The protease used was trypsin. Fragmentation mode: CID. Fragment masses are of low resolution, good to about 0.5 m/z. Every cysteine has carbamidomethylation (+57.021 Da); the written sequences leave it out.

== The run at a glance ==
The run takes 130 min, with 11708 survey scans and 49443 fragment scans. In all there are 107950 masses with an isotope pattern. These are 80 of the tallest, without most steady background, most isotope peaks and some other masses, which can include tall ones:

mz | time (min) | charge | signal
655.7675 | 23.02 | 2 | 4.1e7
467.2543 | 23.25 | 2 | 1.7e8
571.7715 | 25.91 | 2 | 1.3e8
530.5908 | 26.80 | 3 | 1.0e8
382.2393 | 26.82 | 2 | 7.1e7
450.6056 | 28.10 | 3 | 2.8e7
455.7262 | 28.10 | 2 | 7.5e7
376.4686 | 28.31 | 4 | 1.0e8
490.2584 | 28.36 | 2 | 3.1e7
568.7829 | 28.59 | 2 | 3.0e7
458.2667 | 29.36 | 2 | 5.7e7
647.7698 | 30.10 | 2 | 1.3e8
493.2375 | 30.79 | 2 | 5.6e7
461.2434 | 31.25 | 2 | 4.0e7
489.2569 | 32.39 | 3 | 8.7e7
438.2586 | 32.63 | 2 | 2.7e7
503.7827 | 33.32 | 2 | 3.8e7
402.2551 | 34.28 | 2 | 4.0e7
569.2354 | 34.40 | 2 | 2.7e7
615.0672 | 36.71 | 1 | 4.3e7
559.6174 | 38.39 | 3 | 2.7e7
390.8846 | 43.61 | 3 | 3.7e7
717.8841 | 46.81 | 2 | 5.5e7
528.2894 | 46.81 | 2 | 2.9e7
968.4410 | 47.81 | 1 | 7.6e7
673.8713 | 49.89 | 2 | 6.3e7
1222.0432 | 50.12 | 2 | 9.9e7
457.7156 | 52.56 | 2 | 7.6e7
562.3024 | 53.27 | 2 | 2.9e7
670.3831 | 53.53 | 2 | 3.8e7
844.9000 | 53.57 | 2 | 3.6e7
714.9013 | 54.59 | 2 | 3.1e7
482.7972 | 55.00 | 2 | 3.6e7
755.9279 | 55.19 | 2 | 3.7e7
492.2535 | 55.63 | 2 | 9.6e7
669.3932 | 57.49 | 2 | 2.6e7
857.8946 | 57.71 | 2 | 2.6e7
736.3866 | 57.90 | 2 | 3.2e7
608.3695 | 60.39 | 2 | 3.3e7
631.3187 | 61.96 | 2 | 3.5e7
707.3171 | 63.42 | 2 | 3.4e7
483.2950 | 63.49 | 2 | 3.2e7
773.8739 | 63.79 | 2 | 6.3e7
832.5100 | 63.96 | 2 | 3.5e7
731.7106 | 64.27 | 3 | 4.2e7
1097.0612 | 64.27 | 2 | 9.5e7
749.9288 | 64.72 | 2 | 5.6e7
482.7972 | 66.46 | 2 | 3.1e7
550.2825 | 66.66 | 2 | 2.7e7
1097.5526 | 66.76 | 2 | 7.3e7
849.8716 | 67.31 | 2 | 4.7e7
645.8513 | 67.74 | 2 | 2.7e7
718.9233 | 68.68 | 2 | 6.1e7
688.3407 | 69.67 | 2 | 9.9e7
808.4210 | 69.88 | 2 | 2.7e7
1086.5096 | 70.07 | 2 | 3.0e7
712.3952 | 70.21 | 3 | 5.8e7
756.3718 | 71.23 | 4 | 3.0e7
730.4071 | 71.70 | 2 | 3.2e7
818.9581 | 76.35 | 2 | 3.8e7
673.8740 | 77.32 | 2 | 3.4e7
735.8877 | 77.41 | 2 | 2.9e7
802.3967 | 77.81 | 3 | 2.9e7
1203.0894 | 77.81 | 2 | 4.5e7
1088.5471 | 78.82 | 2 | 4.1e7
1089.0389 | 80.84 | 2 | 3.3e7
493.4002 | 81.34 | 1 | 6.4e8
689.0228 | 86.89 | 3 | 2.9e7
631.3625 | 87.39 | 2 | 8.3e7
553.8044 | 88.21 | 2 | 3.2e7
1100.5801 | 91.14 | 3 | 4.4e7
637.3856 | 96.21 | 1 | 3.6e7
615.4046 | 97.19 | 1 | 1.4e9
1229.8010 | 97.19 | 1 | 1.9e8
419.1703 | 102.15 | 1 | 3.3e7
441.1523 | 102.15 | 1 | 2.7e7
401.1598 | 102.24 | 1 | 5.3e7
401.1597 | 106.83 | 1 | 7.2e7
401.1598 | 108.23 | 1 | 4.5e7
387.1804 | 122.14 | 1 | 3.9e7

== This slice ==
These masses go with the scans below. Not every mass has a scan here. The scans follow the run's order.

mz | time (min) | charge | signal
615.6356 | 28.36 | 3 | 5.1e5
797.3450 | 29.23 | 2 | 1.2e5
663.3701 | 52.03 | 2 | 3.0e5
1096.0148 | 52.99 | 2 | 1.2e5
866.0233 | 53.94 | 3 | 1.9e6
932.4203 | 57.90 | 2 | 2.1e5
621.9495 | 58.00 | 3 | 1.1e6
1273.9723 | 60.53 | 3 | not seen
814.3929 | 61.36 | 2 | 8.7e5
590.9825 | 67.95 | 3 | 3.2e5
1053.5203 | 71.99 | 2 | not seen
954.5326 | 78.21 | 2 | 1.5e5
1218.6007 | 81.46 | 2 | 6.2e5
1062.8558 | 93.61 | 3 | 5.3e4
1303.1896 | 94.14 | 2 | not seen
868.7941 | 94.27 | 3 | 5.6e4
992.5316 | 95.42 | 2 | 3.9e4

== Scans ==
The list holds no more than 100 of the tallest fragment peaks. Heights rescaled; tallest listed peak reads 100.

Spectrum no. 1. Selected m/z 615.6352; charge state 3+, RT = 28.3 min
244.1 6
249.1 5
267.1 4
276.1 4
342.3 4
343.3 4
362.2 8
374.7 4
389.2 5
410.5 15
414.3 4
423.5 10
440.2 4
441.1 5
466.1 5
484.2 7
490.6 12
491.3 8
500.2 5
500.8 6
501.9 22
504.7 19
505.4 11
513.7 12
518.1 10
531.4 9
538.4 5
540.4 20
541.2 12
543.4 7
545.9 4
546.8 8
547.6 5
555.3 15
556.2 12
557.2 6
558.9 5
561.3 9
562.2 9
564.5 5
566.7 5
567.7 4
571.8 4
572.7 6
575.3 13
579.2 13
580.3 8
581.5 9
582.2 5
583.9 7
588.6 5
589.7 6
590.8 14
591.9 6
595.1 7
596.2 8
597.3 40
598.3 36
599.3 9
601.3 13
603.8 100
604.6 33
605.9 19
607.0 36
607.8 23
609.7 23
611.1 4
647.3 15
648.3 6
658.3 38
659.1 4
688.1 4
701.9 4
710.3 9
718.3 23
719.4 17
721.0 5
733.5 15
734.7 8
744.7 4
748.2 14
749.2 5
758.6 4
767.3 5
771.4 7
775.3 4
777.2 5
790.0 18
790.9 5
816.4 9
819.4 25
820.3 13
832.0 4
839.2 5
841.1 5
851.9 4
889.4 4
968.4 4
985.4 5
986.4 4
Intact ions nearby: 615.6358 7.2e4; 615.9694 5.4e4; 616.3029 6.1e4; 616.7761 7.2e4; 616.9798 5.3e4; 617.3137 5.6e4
Best hit: EHLKEEPYTAEEIEK
P(correct): 99%
Alternative assignments: -
Peak annotations:
| m/z | ion |
|---|---|
| 276.1 | y2 |
| 389.2 | y3 |
| 518.1 | y4 |
| 647.3 | y5 |
| 718.3 | y6 |
| 819.4 | y7 |
| 410.5 | y7++ |
| 540.4 | y9++ |
| 733.5 | y12++ |
| 790.0 | y13++ |
| 267.1 | b2 |
| 513.7 | b8++ |
| 362.2 | b3-H2O |
| 748.2 | b6-H2O |
| 504.7 | b8-H2O++ |
| 555.3 | b9-H2O++ |
| 590.8 | b10-H2O++ |
| 609.7 | p-H2O+++ |
| 648.3 | y5 13C |
| 749.2 | b6-H2O 13C |
| 820.3 | y7 13C |

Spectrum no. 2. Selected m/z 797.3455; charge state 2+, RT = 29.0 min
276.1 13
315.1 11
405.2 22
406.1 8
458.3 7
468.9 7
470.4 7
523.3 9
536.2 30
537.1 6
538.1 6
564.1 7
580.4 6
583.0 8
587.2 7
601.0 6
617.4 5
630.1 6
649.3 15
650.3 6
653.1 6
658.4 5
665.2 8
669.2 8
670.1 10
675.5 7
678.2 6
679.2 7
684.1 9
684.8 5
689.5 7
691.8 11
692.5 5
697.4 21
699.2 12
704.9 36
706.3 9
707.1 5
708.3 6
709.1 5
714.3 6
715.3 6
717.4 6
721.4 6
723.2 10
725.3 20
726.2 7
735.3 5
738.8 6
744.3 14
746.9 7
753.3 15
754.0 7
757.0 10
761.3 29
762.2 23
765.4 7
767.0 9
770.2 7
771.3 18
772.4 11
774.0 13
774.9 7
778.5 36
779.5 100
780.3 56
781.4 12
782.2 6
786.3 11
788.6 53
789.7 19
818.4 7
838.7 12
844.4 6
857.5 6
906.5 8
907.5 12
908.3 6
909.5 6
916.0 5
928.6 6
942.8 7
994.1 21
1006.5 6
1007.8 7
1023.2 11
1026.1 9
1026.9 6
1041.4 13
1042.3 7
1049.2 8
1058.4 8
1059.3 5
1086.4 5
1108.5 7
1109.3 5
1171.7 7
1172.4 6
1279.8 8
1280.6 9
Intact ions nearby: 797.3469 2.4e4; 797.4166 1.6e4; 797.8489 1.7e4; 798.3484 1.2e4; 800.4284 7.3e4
Best hit: GQEGNNSEELMETR
P(correct): 99%
Alternative assignments: -
Peak annotations:
| m/z | ion |
|---|---|
| 276.1 | y2 |
| 405.2 | y3 |
| 536.2 | y4 |
| 649.3 | y5 |
| 778.5 | y6 |
| 907.5 | y7 |
| 1108.5 | y9 |
| 704.9 | y12++ |
| 315.1 | b3 |
| 1058.4 | b10 |
| 761.3 | y6-NH3 |
| 669.2 | b7-H2O |
| 670.1 | b7-NH3 |
| 1041.4 | b10-NH3 |
| 1172.4 | b11-NH3 |
| 788.6 | p-H2O++ |
| 406.1 | y3 13C |
| 537.1 | y4 13C |
| 650.3 | y5 13C |
| 908.3 | y7 13C |
| 1042.3 | b10-NH3 13C |
| 1059.3 | b10 13C |
| 1109.3 | y9 13C |

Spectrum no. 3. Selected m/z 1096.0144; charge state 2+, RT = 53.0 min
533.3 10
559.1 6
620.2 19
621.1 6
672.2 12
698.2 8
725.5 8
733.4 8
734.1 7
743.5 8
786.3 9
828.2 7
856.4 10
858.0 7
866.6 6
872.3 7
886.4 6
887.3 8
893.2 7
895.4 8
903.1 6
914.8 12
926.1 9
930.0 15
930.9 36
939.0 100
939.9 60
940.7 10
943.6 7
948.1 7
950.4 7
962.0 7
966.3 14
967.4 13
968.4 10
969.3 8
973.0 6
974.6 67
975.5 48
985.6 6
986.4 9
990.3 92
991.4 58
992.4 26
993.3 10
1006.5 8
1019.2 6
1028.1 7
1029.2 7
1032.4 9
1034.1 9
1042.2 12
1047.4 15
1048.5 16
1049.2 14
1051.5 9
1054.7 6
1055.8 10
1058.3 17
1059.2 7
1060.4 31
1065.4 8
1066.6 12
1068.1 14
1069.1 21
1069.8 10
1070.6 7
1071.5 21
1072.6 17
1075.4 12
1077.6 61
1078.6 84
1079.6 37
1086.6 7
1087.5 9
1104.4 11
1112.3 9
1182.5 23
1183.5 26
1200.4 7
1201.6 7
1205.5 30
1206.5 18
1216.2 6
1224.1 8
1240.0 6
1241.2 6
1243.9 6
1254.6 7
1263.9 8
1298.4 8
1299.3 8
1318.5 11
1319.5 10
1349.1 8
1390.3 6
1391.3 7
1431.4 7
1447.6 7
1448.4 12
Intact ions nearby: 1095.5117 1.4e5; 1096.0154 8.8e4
Best hit: EIAPSNMELNTPCLSTEQR at M+1
P(correct): 90%
Alternative assignments: EIAPSNMELTNPCLSTEQR at M+1 [5%]
Peak annotations for the first candidate:
| m/z | ion |
|---|---|
| 533.3 | y4 |
| 620.2 | y5 |
| 733.4 | y6 |
| 893.2 | y7 |
| 990.3 | y8 |
| 1205.5 | y10 |
| 1318.5 | y11 |
| 1447.6 | y12 |
| 939.0 | y16++ |
| 974.6 | y17++ |
| 743.5 | b7 |
| 872.3 | b8 |
| 1200.4 | b11 |
| 1182.5 | b11-H2O |
| 1183.5 | b11-NH3 |
| 621.1 | y5 13C |
| 991.4 | y8 13C |
| 1206.5 | y10 13C |
| 1319.5 | y11 13C |

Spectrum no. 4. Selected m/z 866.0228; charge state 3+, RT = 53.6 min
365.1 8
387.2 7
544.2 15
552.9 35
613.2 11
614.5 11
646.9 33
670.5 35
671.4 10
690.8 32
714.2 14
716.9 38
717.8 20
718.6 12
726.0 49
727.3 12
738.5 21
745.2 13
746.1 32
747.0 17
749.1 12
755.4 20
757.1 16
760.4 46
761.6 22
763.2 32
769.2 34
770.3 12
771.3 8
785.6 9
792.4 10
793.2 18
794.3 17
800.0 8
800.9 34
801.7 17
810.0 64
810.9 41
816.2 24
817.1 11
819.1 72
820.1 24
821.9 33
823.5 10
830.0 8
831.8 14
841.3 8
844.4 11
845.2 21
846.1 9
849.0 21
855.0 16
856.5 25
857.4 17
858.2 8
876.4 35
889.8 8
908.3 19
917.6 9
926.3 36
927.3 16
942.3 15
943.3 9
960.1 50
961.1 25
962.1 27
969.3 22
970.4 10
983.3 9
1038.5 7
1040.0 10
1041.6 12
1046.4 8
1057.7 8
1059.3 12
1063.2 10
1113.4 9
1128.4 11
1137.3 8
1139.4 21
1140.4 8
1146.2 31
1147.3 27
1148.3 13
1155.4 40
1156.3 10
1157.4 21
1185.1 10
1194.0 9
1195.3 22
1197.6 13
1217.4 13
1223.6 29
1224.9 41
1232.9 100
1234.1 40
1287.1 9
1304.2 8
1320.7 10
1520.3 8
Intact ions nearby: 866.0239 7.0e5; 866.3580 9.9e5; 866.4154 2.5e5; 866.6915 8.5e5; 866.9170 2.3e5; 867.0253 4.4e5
Best hit: no confident match

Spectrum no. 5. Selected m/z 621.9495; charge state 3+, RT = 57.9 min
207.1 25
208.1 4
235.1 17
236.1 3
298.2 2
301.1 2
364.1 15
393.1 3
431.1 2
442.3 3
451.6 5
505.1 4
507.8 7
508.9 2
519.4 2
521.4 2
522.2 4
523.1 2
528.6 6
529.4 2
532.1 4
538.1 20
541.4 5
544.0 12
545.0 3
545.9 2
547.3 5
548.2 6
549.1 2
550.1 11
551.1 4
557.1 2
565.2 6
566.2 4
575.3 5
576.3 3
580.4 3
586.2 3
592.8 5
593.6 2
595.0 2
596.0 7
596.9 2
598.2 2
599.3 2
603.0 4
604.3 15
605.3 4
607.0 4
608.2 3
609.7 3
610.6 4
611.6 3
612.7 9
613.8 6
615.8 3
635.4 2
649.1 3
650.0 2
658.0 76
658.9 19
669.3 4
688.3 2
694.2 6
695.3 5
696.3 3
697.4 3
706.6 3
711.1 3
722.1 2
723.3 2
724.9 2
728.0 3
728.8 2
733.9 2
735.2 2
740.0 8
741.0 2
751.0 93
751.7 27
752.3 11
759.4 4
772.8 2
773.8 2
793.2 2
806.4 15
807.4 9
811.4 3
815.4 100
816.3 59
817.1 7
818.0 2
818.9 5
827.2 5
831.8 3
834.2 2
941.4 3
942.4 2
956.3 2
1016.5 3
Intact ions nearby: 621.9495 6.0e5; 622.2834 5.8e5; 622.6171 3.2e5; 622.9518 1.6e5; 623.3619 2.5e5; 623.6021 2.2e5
Best hit: SFEWGQDLESHEMLR
P(correct): 99%
Alternative assignments: -
Peak annotations:
| m/z | ion |
|---|---|
| 548.2 | y4 |
| 658.0 | y11++ |
| 751.0 | y12++ |
| 815.4 | y13++ |
| 544.0 | y13+++ |
| 235.1 | b2 |
| 364.1 | b3 |
| 550.1 | b4 |
| 735.2 | b6 |
| 806.4 | y13-H2O++ |
| 207.1 | a2 |
| 549.1 | y4 13C |
| 551.1 | b4 13C |

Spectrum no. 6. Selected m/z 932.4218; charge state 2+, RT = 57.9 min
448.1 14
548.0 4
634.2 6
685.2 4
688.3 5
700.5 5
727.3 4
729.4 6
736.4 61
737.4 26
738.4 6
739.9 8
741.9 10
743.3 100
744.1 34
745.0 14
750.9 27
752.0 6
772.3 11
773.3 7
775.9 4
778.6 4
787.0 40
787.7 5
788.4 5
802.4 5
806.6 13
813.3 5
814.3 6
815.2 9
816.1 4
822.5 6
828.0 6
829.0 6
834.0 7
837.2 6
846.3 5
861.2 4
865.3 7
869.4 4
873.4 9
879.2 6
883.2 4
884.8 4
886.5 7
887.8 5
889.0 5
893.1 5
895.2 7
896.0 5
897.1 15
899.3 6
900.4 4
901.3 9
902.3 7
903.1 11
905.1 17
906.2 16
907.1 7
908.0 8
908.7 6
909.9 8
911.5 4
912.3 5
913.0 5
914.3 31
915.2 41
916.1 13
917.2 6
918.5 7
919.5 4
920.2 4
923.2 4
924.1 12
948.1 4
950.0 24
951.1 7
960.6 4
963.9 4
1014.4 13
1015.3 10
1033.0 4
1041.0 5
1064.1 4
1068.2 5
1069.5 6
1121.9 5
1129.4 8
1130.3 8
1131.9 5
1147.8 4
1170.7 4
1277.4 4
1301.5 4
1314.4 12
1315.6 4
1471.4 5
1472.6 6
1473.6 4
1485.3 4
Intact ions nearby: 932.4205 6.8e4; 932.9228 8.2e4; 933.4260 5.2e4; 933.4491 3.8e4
Best hit: SFEWGQDLESHEMLR
P(correct): 90%
Alternative assignments: -
Peak annotations:
| m/z | ion |
|---|---|
| 685.2 | y5 |
| 772.3 | y6 |
| 901.3 | y7 |
| 1014.4 | y8 |
| 1129.4 | y9 |
| 1314.4 | y11 |
| 750.9 | y12++ |
| 815.2 | y13++ |
| 883.2 | y7-H2O |
| 741.9 | y12-H2O++ |
| 773.3 | y6 13C |
| 1015.3 | y8 13C |
| 1315.6 | y11 13C |

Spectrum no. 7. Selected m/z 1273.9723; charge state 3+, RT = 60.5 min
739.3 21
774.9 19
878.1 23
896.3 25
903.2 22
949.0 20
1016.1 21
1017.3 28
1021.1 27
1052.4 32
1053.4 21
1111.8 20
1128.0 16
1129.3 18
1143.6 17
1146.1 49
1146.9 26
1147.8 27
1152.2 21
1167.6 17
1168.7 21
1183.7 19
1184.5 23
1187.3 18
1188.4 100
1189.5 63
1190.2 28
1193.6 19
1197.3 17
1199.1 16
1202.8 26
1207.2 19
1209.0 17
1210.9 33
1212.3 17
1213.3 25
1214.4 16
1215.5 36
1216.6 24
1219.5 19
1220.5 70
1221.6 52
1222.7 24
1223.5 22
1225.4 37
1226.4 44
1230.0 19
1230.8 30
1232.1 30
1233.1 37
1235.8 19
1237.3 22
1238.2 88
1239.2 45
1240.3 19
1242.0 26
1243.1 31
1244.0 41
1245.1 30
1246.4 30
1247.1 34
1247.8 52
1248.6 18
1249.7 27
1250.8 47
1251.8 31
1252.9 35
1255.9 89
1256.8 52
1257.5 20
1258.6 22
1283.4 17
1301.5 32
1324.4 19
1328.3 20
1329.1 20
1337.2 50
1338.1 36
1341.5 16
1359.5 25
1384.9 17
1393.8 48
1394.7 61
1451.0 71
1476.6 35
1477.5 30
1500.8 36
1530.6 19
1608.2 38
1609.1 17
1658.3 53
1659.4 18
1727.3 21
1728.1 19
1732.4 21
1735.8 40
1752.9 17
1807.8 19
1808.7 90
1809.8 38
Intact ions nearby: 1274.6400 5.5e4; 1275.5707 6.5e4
Best hit: EAASFTSQVIIMNHPGQIGAGYAPVLDCHTSHIAVK
P(correct): 60%
Alternative assignments: -
Peak annotations:
| m/z | ion |
|---|---|
| 1052.4 | y9 |
| 1167.6 | y10 |
| 1476.6 | y13 |
| 1146.1 | y22++ |
| 1337.2 | y25++ |
| 1393.8 | y26++ |
| 1658.3 | y31++ |
| 1384.9 | b27++ or y26-H2O++ |
| 1053.4 | y9 13C |
| 1477.5 | y13 13C |

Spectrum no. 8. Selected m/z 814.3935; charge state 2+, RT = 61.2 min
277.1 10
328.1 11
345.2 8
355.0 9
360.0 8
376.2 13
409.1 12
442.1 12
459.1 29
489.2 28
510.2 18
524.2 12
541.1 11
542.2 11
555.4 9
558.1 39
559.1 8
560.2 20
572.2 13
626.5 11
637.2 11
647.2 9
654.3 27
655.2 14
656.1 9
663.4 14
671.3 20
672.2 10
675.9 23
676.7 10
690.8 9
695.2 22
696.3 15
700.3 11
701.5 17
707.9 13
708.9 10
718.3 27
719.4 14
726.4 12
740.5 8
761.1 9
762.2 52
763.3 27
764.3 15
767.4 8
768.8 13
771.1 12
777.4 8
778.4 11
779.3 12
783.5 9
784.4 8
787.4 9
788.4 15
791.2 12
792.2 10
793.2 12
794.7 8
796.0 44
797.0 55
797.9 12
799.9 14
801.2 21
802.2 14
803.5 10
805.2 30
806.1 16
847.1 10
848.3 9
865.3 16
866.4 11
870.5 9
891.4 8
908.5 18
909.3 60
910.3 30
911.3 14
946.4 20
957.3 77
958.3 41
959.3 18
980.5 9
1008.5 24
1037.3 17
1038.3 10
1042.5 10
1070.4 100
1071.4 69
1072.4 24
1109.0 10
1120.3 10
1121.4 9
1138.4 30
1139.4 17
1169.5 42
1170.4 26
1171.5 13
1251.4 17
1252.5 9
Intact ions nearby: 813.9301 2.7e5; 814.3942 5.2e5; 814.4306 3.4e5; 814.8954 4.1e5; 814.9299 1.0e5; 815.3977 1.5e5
Best hit: VNNMVLFDNATFDK
P(correct): 99%
Alternative assignments: -
Peak annotations:
| m/z | ion |
|---|---|
| 409.1 | y3 |
| 510.2 | y4 |
| 695.2 | y6 |
| 957.3 | y8 |
| 1070.4 | y9 |
| 1169.5 | y10 |
| 707.9 | y12++ |
| 328.1 | b3 |
| 459.1 | b4 |
| 558.1 | b5 |
| 671.3 | b6 |
| 793.2 | y7-NH3 |
| 442.1 | b4-NH3 |
| 541.1 | b5-NH3 |
| 654.3 | b6-NH3 |
| 801.2 | b7-NH3 |
| 805.2 | p-H2O++ |
| 559.1 | b5 13C |
| 655.2 | b6-NH3 13C |
| 672.2 | b6 13C |
| 958.3 | y8 13C |
| 1071.4 | y9 13C |
| 1170.4 | y10 13C |

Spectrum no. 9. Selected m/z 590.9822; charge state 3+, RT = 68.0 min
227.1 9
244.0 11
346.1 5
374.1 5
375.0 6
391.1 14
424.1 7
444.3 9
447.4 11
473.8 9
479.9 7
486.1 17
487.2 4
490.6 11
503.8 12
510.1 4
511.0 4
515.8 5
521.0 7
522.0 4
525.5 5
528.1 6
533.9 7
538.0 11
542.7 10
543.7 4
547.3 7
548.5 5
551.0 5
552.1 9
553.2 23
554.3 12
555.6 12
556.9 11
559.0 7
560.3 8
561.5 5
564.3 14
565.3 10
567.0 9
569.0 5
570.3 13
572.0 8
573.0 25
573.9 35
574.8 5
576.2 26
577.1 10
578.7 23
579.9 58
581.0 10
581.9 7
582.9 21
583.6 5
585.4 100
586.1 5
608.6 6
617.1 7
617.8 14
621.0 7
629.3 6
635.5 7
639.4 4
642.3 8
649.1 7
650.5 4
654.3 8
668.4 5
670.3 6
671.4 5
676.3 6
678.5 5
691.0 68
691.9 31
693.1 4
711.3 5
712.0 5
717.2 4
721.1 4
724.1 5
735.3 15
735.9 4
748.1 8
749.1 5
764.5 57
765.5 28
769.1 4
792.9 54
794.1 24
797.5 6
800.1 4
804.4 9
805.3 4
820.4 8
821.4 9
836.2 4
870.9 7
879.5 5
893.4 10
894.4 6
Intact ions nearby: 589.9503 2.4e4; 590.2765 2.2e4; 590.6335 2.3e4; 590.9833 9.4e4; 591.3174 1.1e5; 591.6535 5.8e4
Best hit: WGFFQVINHGVPLEK
P(correct): 99%
Alternative assignments: -
Peak annotations:
| m/z | ion |
|---|---|
| 486.1 | y4 |
| 585.4 | y5 |
| 642.3 | y6 |
| 893.4 | y8 |
| 447.4 | y8++ |
| 503.8 | y9++ |
| 553.2 | y10++ |
| 617.8 | y11++ |
| 691.0 | y12++ |
| 764.5 | y13++ |
| 792.9 | y14++ |
| 244.0 | b2 |
| 391.1 | b3 |
| 538.0 | b4 |
| 487.2 | y4 13C |
| 894.4 | y8 13C |

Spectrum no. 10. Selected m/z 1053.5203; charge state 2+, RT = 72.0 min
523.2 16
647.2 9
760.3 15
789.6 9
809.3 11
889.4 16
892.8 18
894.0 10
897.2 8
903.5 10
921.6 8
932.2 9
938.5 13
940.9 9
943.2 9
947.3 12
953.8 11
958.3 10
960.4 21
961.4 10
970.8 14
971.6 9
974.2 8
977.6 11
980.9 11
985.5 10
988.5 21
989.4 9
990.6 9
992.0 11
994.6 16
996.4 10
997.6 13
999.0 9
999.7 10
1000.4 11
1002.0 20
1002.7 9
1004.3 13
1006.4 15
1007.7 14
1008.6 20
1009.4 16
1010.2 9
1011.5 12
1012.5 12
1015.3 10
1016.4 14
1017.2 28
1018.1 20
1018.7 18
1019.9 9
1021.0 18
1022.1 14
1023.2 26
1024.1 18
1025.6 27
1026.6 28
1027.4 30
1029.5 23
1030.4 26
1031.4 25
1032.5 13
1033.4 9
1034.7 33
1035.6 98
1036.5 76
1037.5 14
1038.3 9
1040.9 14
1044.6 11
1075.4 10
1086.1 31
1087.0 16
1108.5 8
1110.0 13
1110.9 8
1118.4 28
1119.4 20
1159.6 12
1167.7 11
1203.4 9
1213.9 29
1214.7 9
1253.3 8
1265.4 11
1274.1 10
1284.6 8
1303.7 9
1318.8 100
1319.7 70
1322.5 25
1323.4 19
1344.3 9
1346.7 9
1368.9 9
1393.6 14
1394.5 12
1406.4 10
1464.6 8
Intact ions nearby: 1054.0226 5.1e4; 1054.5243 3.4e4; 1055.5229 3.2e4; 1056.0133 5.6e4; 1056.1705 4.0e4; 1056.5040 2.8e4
Best hit: AELLSQAAGFSAAEIEDVER
P(correct): 90%
Alternative assignments: -
Peak annotations:
| m/z | ion |
|---|---|
| 647.2 | y5 |
| 760.3 | y6 |
| 889.4 | y7 |
| 960.4 | y8 |
| 1031.4 | y9 |
| 1118.4 | y10 |
| 1322.5 | y12 |
| 1393.6 | y13 |
| 1464.6 | y14 |
| 988.5 | b10 |
| 1075.4 | b11 |
| 1044.6 | p-H2O++ |
| 961.4 | y8 13C |
| 989.4 | b10 13C |
| 1032.5 | y9 13C |
| 1119.4 | y10 13C |
| 1323.4 | y12 13C |
| 1394.5 | y13 13C |

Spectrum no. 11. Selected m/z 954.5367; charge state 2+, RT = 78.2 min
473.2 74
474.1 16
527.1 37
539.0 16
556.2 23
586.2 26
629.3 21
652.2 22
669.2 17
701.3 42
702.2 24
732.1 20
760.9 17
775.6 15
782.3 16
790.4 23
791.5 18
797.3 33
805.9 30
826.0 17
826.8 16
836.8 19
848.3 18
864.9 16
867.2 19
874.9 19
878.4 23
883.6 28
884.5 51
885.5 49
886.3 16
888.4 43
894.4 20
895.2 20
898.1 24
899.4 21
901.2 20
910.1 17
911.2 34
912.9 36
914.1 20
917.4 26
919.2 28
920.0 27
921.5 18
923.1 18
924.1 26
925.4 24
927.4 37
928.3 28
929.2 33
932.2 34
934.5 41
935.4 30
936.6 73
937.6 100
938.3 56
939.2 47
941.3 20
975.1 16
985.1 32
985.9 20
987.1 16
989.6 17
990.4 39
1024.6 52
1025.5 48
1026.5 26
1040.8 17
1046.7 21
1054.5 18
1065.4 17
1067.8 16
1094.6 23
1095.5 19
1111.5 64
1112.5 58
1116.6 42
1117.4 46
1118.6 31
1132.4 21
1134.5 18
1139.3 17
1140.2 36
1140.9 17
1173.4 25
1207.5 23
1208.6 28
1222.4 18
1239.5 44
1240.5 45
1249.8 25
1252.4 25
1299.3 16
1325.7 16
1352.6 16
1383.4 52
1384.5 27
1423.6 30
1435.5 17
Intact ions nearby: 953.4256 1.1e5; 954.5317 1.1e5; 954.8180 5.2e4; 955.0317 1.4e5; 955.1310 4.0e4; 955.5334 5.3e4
Best hit: DAALNAIQSPLLDIGIQR
P(correct): 90%
Alternative assignments: -
Peak annotations:
| m/z | ion |
|---|---|
| 473.2 | y4 |
| 586.2 | y5 |
| 701.3 | y6 |
| 927.4 | y8 |
| 1024.6 | y9 |
| 1111.5 | y10 |
| 1239.5 | y11 |
| 1352.6 | y12 |
| 1423.6 | y13 |
| 826.0 | y15++ |
| 556.2 | b6 |
| 669.2 | b7 |
| 797.3 | b8 |
| 884.5 | b9 |
| 1207.5 | b12 |
| 1435.5 | b14 |
| 652.2 | b7-NH3 |
| 1094.6 | b11 or y10-NH3 |
| 474.1 | y4 13C |
| 702.2 | y6 13C |
| 928.3 | y8 13C |

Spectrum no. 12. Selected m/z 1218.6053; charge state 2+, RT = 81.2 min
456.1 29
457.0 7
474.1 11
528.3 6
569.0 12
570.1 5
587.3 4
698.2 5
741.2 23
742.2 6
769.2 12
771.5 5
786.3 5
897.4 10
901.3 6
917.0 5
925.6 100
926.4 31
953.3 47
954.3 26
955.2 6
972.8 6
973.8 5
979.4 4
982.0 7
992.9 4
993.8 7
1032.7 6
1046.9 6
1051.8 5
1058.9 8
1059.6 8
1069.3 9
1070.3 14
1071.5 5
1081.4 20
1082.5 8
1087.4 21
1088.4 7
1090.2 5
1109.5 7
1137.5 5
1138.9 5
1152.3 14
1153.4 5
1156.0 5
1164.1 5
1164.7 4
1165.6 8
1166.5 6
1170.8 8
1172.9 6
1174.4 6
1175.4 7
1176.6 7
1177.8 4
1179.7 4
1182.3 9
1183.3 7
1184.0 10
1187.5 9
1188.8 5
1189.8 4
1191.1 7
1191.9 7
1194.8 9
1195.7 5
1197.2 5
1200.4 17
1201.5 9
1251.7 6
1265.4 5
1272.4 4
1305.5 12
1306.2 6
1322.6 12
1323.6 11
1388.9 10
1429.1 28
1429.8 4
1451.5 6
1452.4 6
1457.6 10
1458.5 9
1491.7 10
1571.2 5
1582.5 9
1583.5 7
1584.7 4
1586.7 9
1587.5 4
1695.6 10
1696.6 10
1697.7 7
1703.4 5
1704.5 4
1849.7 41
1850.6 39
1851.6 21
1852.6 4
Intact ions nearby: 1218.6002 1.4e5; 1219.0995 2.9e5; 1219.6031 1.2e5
Best hit: (pyro)-QFNTIPGLMEGLAKPDYATCVK
P(correct): 99%
Alternative assignments: -
Peak annotations:
| m/z | ion |
|---|---|
| 953.3 | y8 |
| 1081.4 | y9 |
| 1152.3 | y10 |
| 1322.6 | y12 |
| 1849.7 | y17 |
| 925.6 | y17++ |
| 982.0 | y18++ |
| 474.1 | b4 |
| 587.3 | b5 |
| 1305.5 | y12-NH3 |
| 456.1 | b4-H2O |
| 569.0 | b5-H2O |
| 741.2 | y6 or b7 |
| 1695.6 | y15 or b16 |
| 954.3 | y8 13C |
| 1082.5 | y9 13C |
| 1323.6 | y12 13C |
| 1850.6 | y17 13C |

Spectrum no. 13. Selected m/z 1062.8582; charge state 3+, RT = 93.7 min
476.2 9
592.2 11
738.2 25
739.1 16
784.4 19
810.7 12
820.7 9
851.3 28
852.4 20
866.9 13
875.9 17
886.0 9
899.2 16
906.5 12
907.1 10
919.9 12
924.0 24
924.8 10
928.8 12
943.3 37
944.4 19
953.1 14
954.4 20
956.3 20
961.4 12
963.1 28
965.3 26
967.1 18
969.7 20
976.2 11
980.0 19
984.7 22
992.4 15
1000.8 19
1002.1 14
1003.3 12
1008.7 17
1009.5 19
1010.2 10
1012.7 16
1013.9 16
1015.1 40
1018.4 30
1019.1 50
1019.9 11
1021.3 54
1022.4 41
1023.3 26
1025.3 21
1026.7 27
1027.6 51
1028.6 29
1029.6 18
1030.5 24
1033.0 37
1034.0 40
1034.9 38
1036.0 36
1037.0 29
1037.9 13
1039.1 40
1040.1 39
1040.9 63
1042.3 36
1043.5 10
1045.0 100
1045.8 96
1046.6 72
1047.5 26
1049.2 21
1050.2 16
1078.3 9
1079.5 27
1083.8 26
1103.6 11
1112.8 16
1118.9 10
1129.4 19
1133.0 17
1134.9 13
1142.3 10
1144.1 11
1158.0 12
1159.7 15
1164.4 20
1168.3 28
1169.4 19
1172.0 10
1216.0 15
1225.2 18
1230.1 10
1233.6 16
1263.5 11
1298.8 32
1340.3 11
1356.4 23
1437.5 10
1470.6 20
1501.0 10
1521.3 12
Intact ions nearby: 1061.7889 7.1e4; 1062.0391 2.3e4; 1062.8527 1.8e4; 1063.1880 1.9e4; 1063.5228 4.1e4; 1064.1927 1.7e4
Best hit: SVTYNREDYPDPEALSSQLGILFDDLTK
P(correct): 99%
Alternative assignments: -
Peak annotations:
| m/z | ion |
|---|---|
| 476.2 | y4 |
| 738.2 | y6 |
| 851.3 | y7 |
| 924.0 | y17++ |
| 1233.6 | y22++ |
| 1501.0 | y26++ |
| 1034.0 | y27+++ |
| 965.3 | b8 |
| 963.1 | b17++ |
| 1083.8 | b19++ |
| 1298.8 | b23++ |
| 1356.4 | b24++ |
| 875.9 | b15++ or y16++ |
| 1021.3 | y9 or y19-H2O++ |
| 739.1 | y6 13C |

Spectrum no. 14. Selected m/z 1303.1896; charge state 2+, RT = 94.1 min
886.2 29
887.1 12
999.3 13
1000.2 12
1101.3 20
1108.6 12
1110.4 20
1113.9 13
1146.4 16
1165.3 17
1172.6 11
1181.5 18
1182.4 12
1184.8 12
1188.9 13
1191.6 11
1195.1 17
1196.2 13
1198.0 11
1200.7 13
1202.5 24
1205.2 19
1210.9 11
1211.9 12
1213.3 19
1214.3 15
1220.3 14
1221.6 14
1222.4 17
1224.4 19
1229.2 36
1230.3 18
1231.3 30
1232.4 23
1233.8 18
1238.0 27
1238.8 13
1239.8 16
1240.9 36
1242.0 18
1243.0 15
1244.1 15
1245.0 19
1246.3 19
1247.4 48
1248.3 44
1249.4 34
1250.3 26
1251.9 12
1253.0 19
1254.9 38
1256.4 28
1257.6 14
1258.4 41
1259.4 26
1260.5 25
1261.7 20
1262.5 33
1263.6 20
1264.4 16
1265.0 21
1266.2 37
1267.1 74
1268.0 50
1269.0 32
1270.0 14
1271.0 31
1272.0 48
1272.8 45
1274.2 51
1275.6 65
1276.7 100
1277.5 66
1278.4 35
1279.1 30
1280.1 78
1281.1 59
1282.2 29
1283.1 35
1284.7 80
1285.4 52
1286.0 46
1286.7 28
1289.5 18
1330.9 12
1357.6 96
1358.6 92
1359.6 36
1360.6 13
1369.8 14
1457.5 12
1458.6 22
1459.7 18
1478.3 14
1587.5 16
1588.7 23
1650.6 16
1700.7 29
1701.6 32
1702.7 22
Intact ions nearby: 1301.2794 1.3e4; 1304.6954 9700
Best hit: ETCEAVTIIETPPMVVVGVVGYLK at M+1
P(correct): 35%
Alternative assignments: KLVGYLVDEENVQVVSITGMGGLGK [5%]
Peak annotations for the first candidate:
| m/z | ion |
|---|---|
| 1357.6 | y13 |
| 1146.4 | b10 |
| 1247.4 | b11 |
| 1248.3 | b11 13C |
| 1358.6 | y13 13C |

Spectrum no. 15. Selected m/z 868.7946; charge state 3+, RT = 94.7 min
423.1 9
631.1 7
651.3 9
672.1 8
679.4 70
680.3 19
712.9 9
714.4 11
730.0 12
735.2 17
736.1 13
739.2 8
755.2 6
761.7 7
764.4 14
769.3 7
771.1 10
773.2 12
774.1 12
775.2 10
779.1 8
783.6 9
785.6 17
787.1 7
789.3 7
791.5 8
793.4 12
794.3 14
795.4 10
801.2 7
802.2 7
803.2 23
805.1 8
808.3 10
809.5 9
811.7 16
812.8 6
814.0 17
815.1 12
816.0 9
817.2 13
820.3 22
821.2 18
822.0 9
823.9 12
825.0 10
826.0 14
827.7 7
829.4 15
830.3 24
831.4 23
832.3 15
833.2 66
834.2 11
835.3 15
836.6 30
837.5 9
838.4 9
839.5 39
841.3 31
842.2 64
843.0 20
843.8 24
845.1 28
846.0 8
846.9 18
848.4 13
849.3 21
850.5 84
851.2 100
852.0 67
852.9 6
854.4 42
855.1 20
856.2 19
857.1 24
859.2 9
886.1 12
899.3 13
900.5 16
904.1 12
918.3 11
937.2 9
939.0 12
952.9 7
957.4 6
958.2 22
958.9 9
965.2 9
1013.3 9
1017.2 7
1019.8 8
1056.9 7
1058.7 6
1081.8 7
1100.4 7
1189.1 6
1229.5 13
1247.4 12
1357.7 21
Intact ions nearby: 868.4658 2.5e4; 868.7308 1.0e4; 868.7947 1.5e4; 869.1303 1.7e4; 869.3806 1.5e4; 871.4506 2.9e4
Best hit: ETCEAVTIIETPPMVVVGVVGYLK
P(correct): 90%
Alternative assignments: -
Peak annotations:
| m/z | ion |
|---|---|
| 423.1 | y3 |
| 631.1 | y12++ |
| 1357.7 | y13 |
| 679.4 | y13++ |
| 730.0 | y14++ |
| 851.2 | y16++ |
| 958.2 | y18++ |
| 791.5 | b7 |
| 1247.4 | b11 |
| 787.1 | b14++ |
| 836.6 | b15++ |
| 886.1 | b16++ |
| 842.2 | y16-H2O++ |
| 773.2 | b7-H2O |

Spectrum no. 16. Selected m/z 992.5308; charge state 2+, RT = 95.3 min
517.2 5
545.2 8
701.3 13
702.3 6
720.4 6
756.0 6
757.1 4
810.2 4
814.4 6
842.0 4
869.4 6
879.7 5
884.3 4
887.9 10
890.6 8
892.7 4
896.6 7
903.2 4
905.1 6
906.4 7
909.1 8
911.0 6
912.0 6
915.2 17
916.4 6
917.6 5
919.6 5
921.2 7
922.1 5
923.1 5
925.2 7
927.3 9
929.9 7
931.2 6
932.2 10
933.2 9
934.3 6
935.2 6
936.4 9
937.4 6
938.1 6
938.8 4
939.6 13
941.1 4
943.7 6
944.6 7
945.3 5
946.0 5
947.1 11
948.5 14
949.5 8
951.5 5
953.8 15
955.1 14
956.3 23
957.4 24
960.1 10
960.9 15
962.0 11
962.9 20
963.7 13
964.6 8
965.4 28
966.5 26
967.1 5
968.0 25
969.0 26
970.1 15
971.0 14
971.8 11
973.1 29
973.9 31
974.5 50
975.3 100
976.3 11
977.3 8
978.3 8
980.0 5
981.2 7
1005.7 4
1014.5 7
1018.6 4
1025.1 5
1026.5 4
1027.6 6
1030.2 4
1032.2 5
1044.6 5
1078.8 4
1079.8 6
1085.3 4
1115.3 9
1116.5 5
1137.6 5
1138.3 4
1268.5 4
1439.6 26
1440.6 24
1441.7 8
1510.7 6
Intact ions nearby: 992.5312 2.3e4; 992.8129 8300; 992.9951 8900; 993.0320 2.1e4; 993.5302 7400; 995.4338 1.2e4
Best hit: MNDIAPNLTSLIGEIVGAR
P(correct): 90%
Alternative assignments: -
Peak annotations:
| m/z | ion |
|---|---|
| 701.3 | y7 |
| 814.4 | y8 |
| 927.3 | y9 |
| 1014.5 | y10 |
| 1115.3 | y11 |
| 1439.6 | y14 |
| 1510.7 | y15 |
| 545.2 | b5 |
| 869.4 | b8 |
| 517.2 | a5 |
| 702.3 | y7 13C |
| 1116.5 | y11 13C |
| 1440.6 | y14 13C |

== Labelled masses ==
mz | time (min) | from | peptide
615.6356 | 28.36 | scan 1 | EHLKEEPYTAEEIEK
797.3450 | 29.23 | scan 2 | GQEGNNSEELMETR
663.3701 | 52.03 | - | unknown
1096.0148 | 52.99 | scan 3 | EIAPSNMELNTPCLSTEQR at M+1
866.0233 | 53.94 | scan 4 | unknown
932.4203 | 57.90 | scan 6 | SFEWGQDLESHEMLR
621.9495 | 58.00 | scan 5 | SFEWGQDLESHEMLR
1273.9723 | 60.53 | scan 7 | EAASFTSQVIIMNHPGQIGAGYAPVLDCHTSHIAVK (uncertain)
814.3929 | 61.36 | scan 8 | VNNMVLFDNATFDK
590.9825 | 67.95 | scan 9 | WGFFQVINHGVPLEK
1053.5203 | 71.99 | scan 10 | AELLSQAAGFSAAEIEDVER
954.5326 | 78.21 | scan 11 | DAALNAIQSPLLDIGIQR
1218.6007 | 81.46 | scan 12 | (pyro)-QFNTIPGLMEGLAKPDYATCVK
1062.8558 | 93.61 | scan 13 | SVTYNREDYPDPEALSSQLGILFDDLTK
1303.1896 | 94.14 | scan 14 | ETCEAVTIIETPPMVVVGVVGYLK at M+1 (only a guess)
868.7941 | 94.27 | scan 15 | ETCEAVTIIETPPMVVVGVVGYLK
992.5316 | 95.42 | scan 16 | MNDIAPNLTSLIGEIVGAR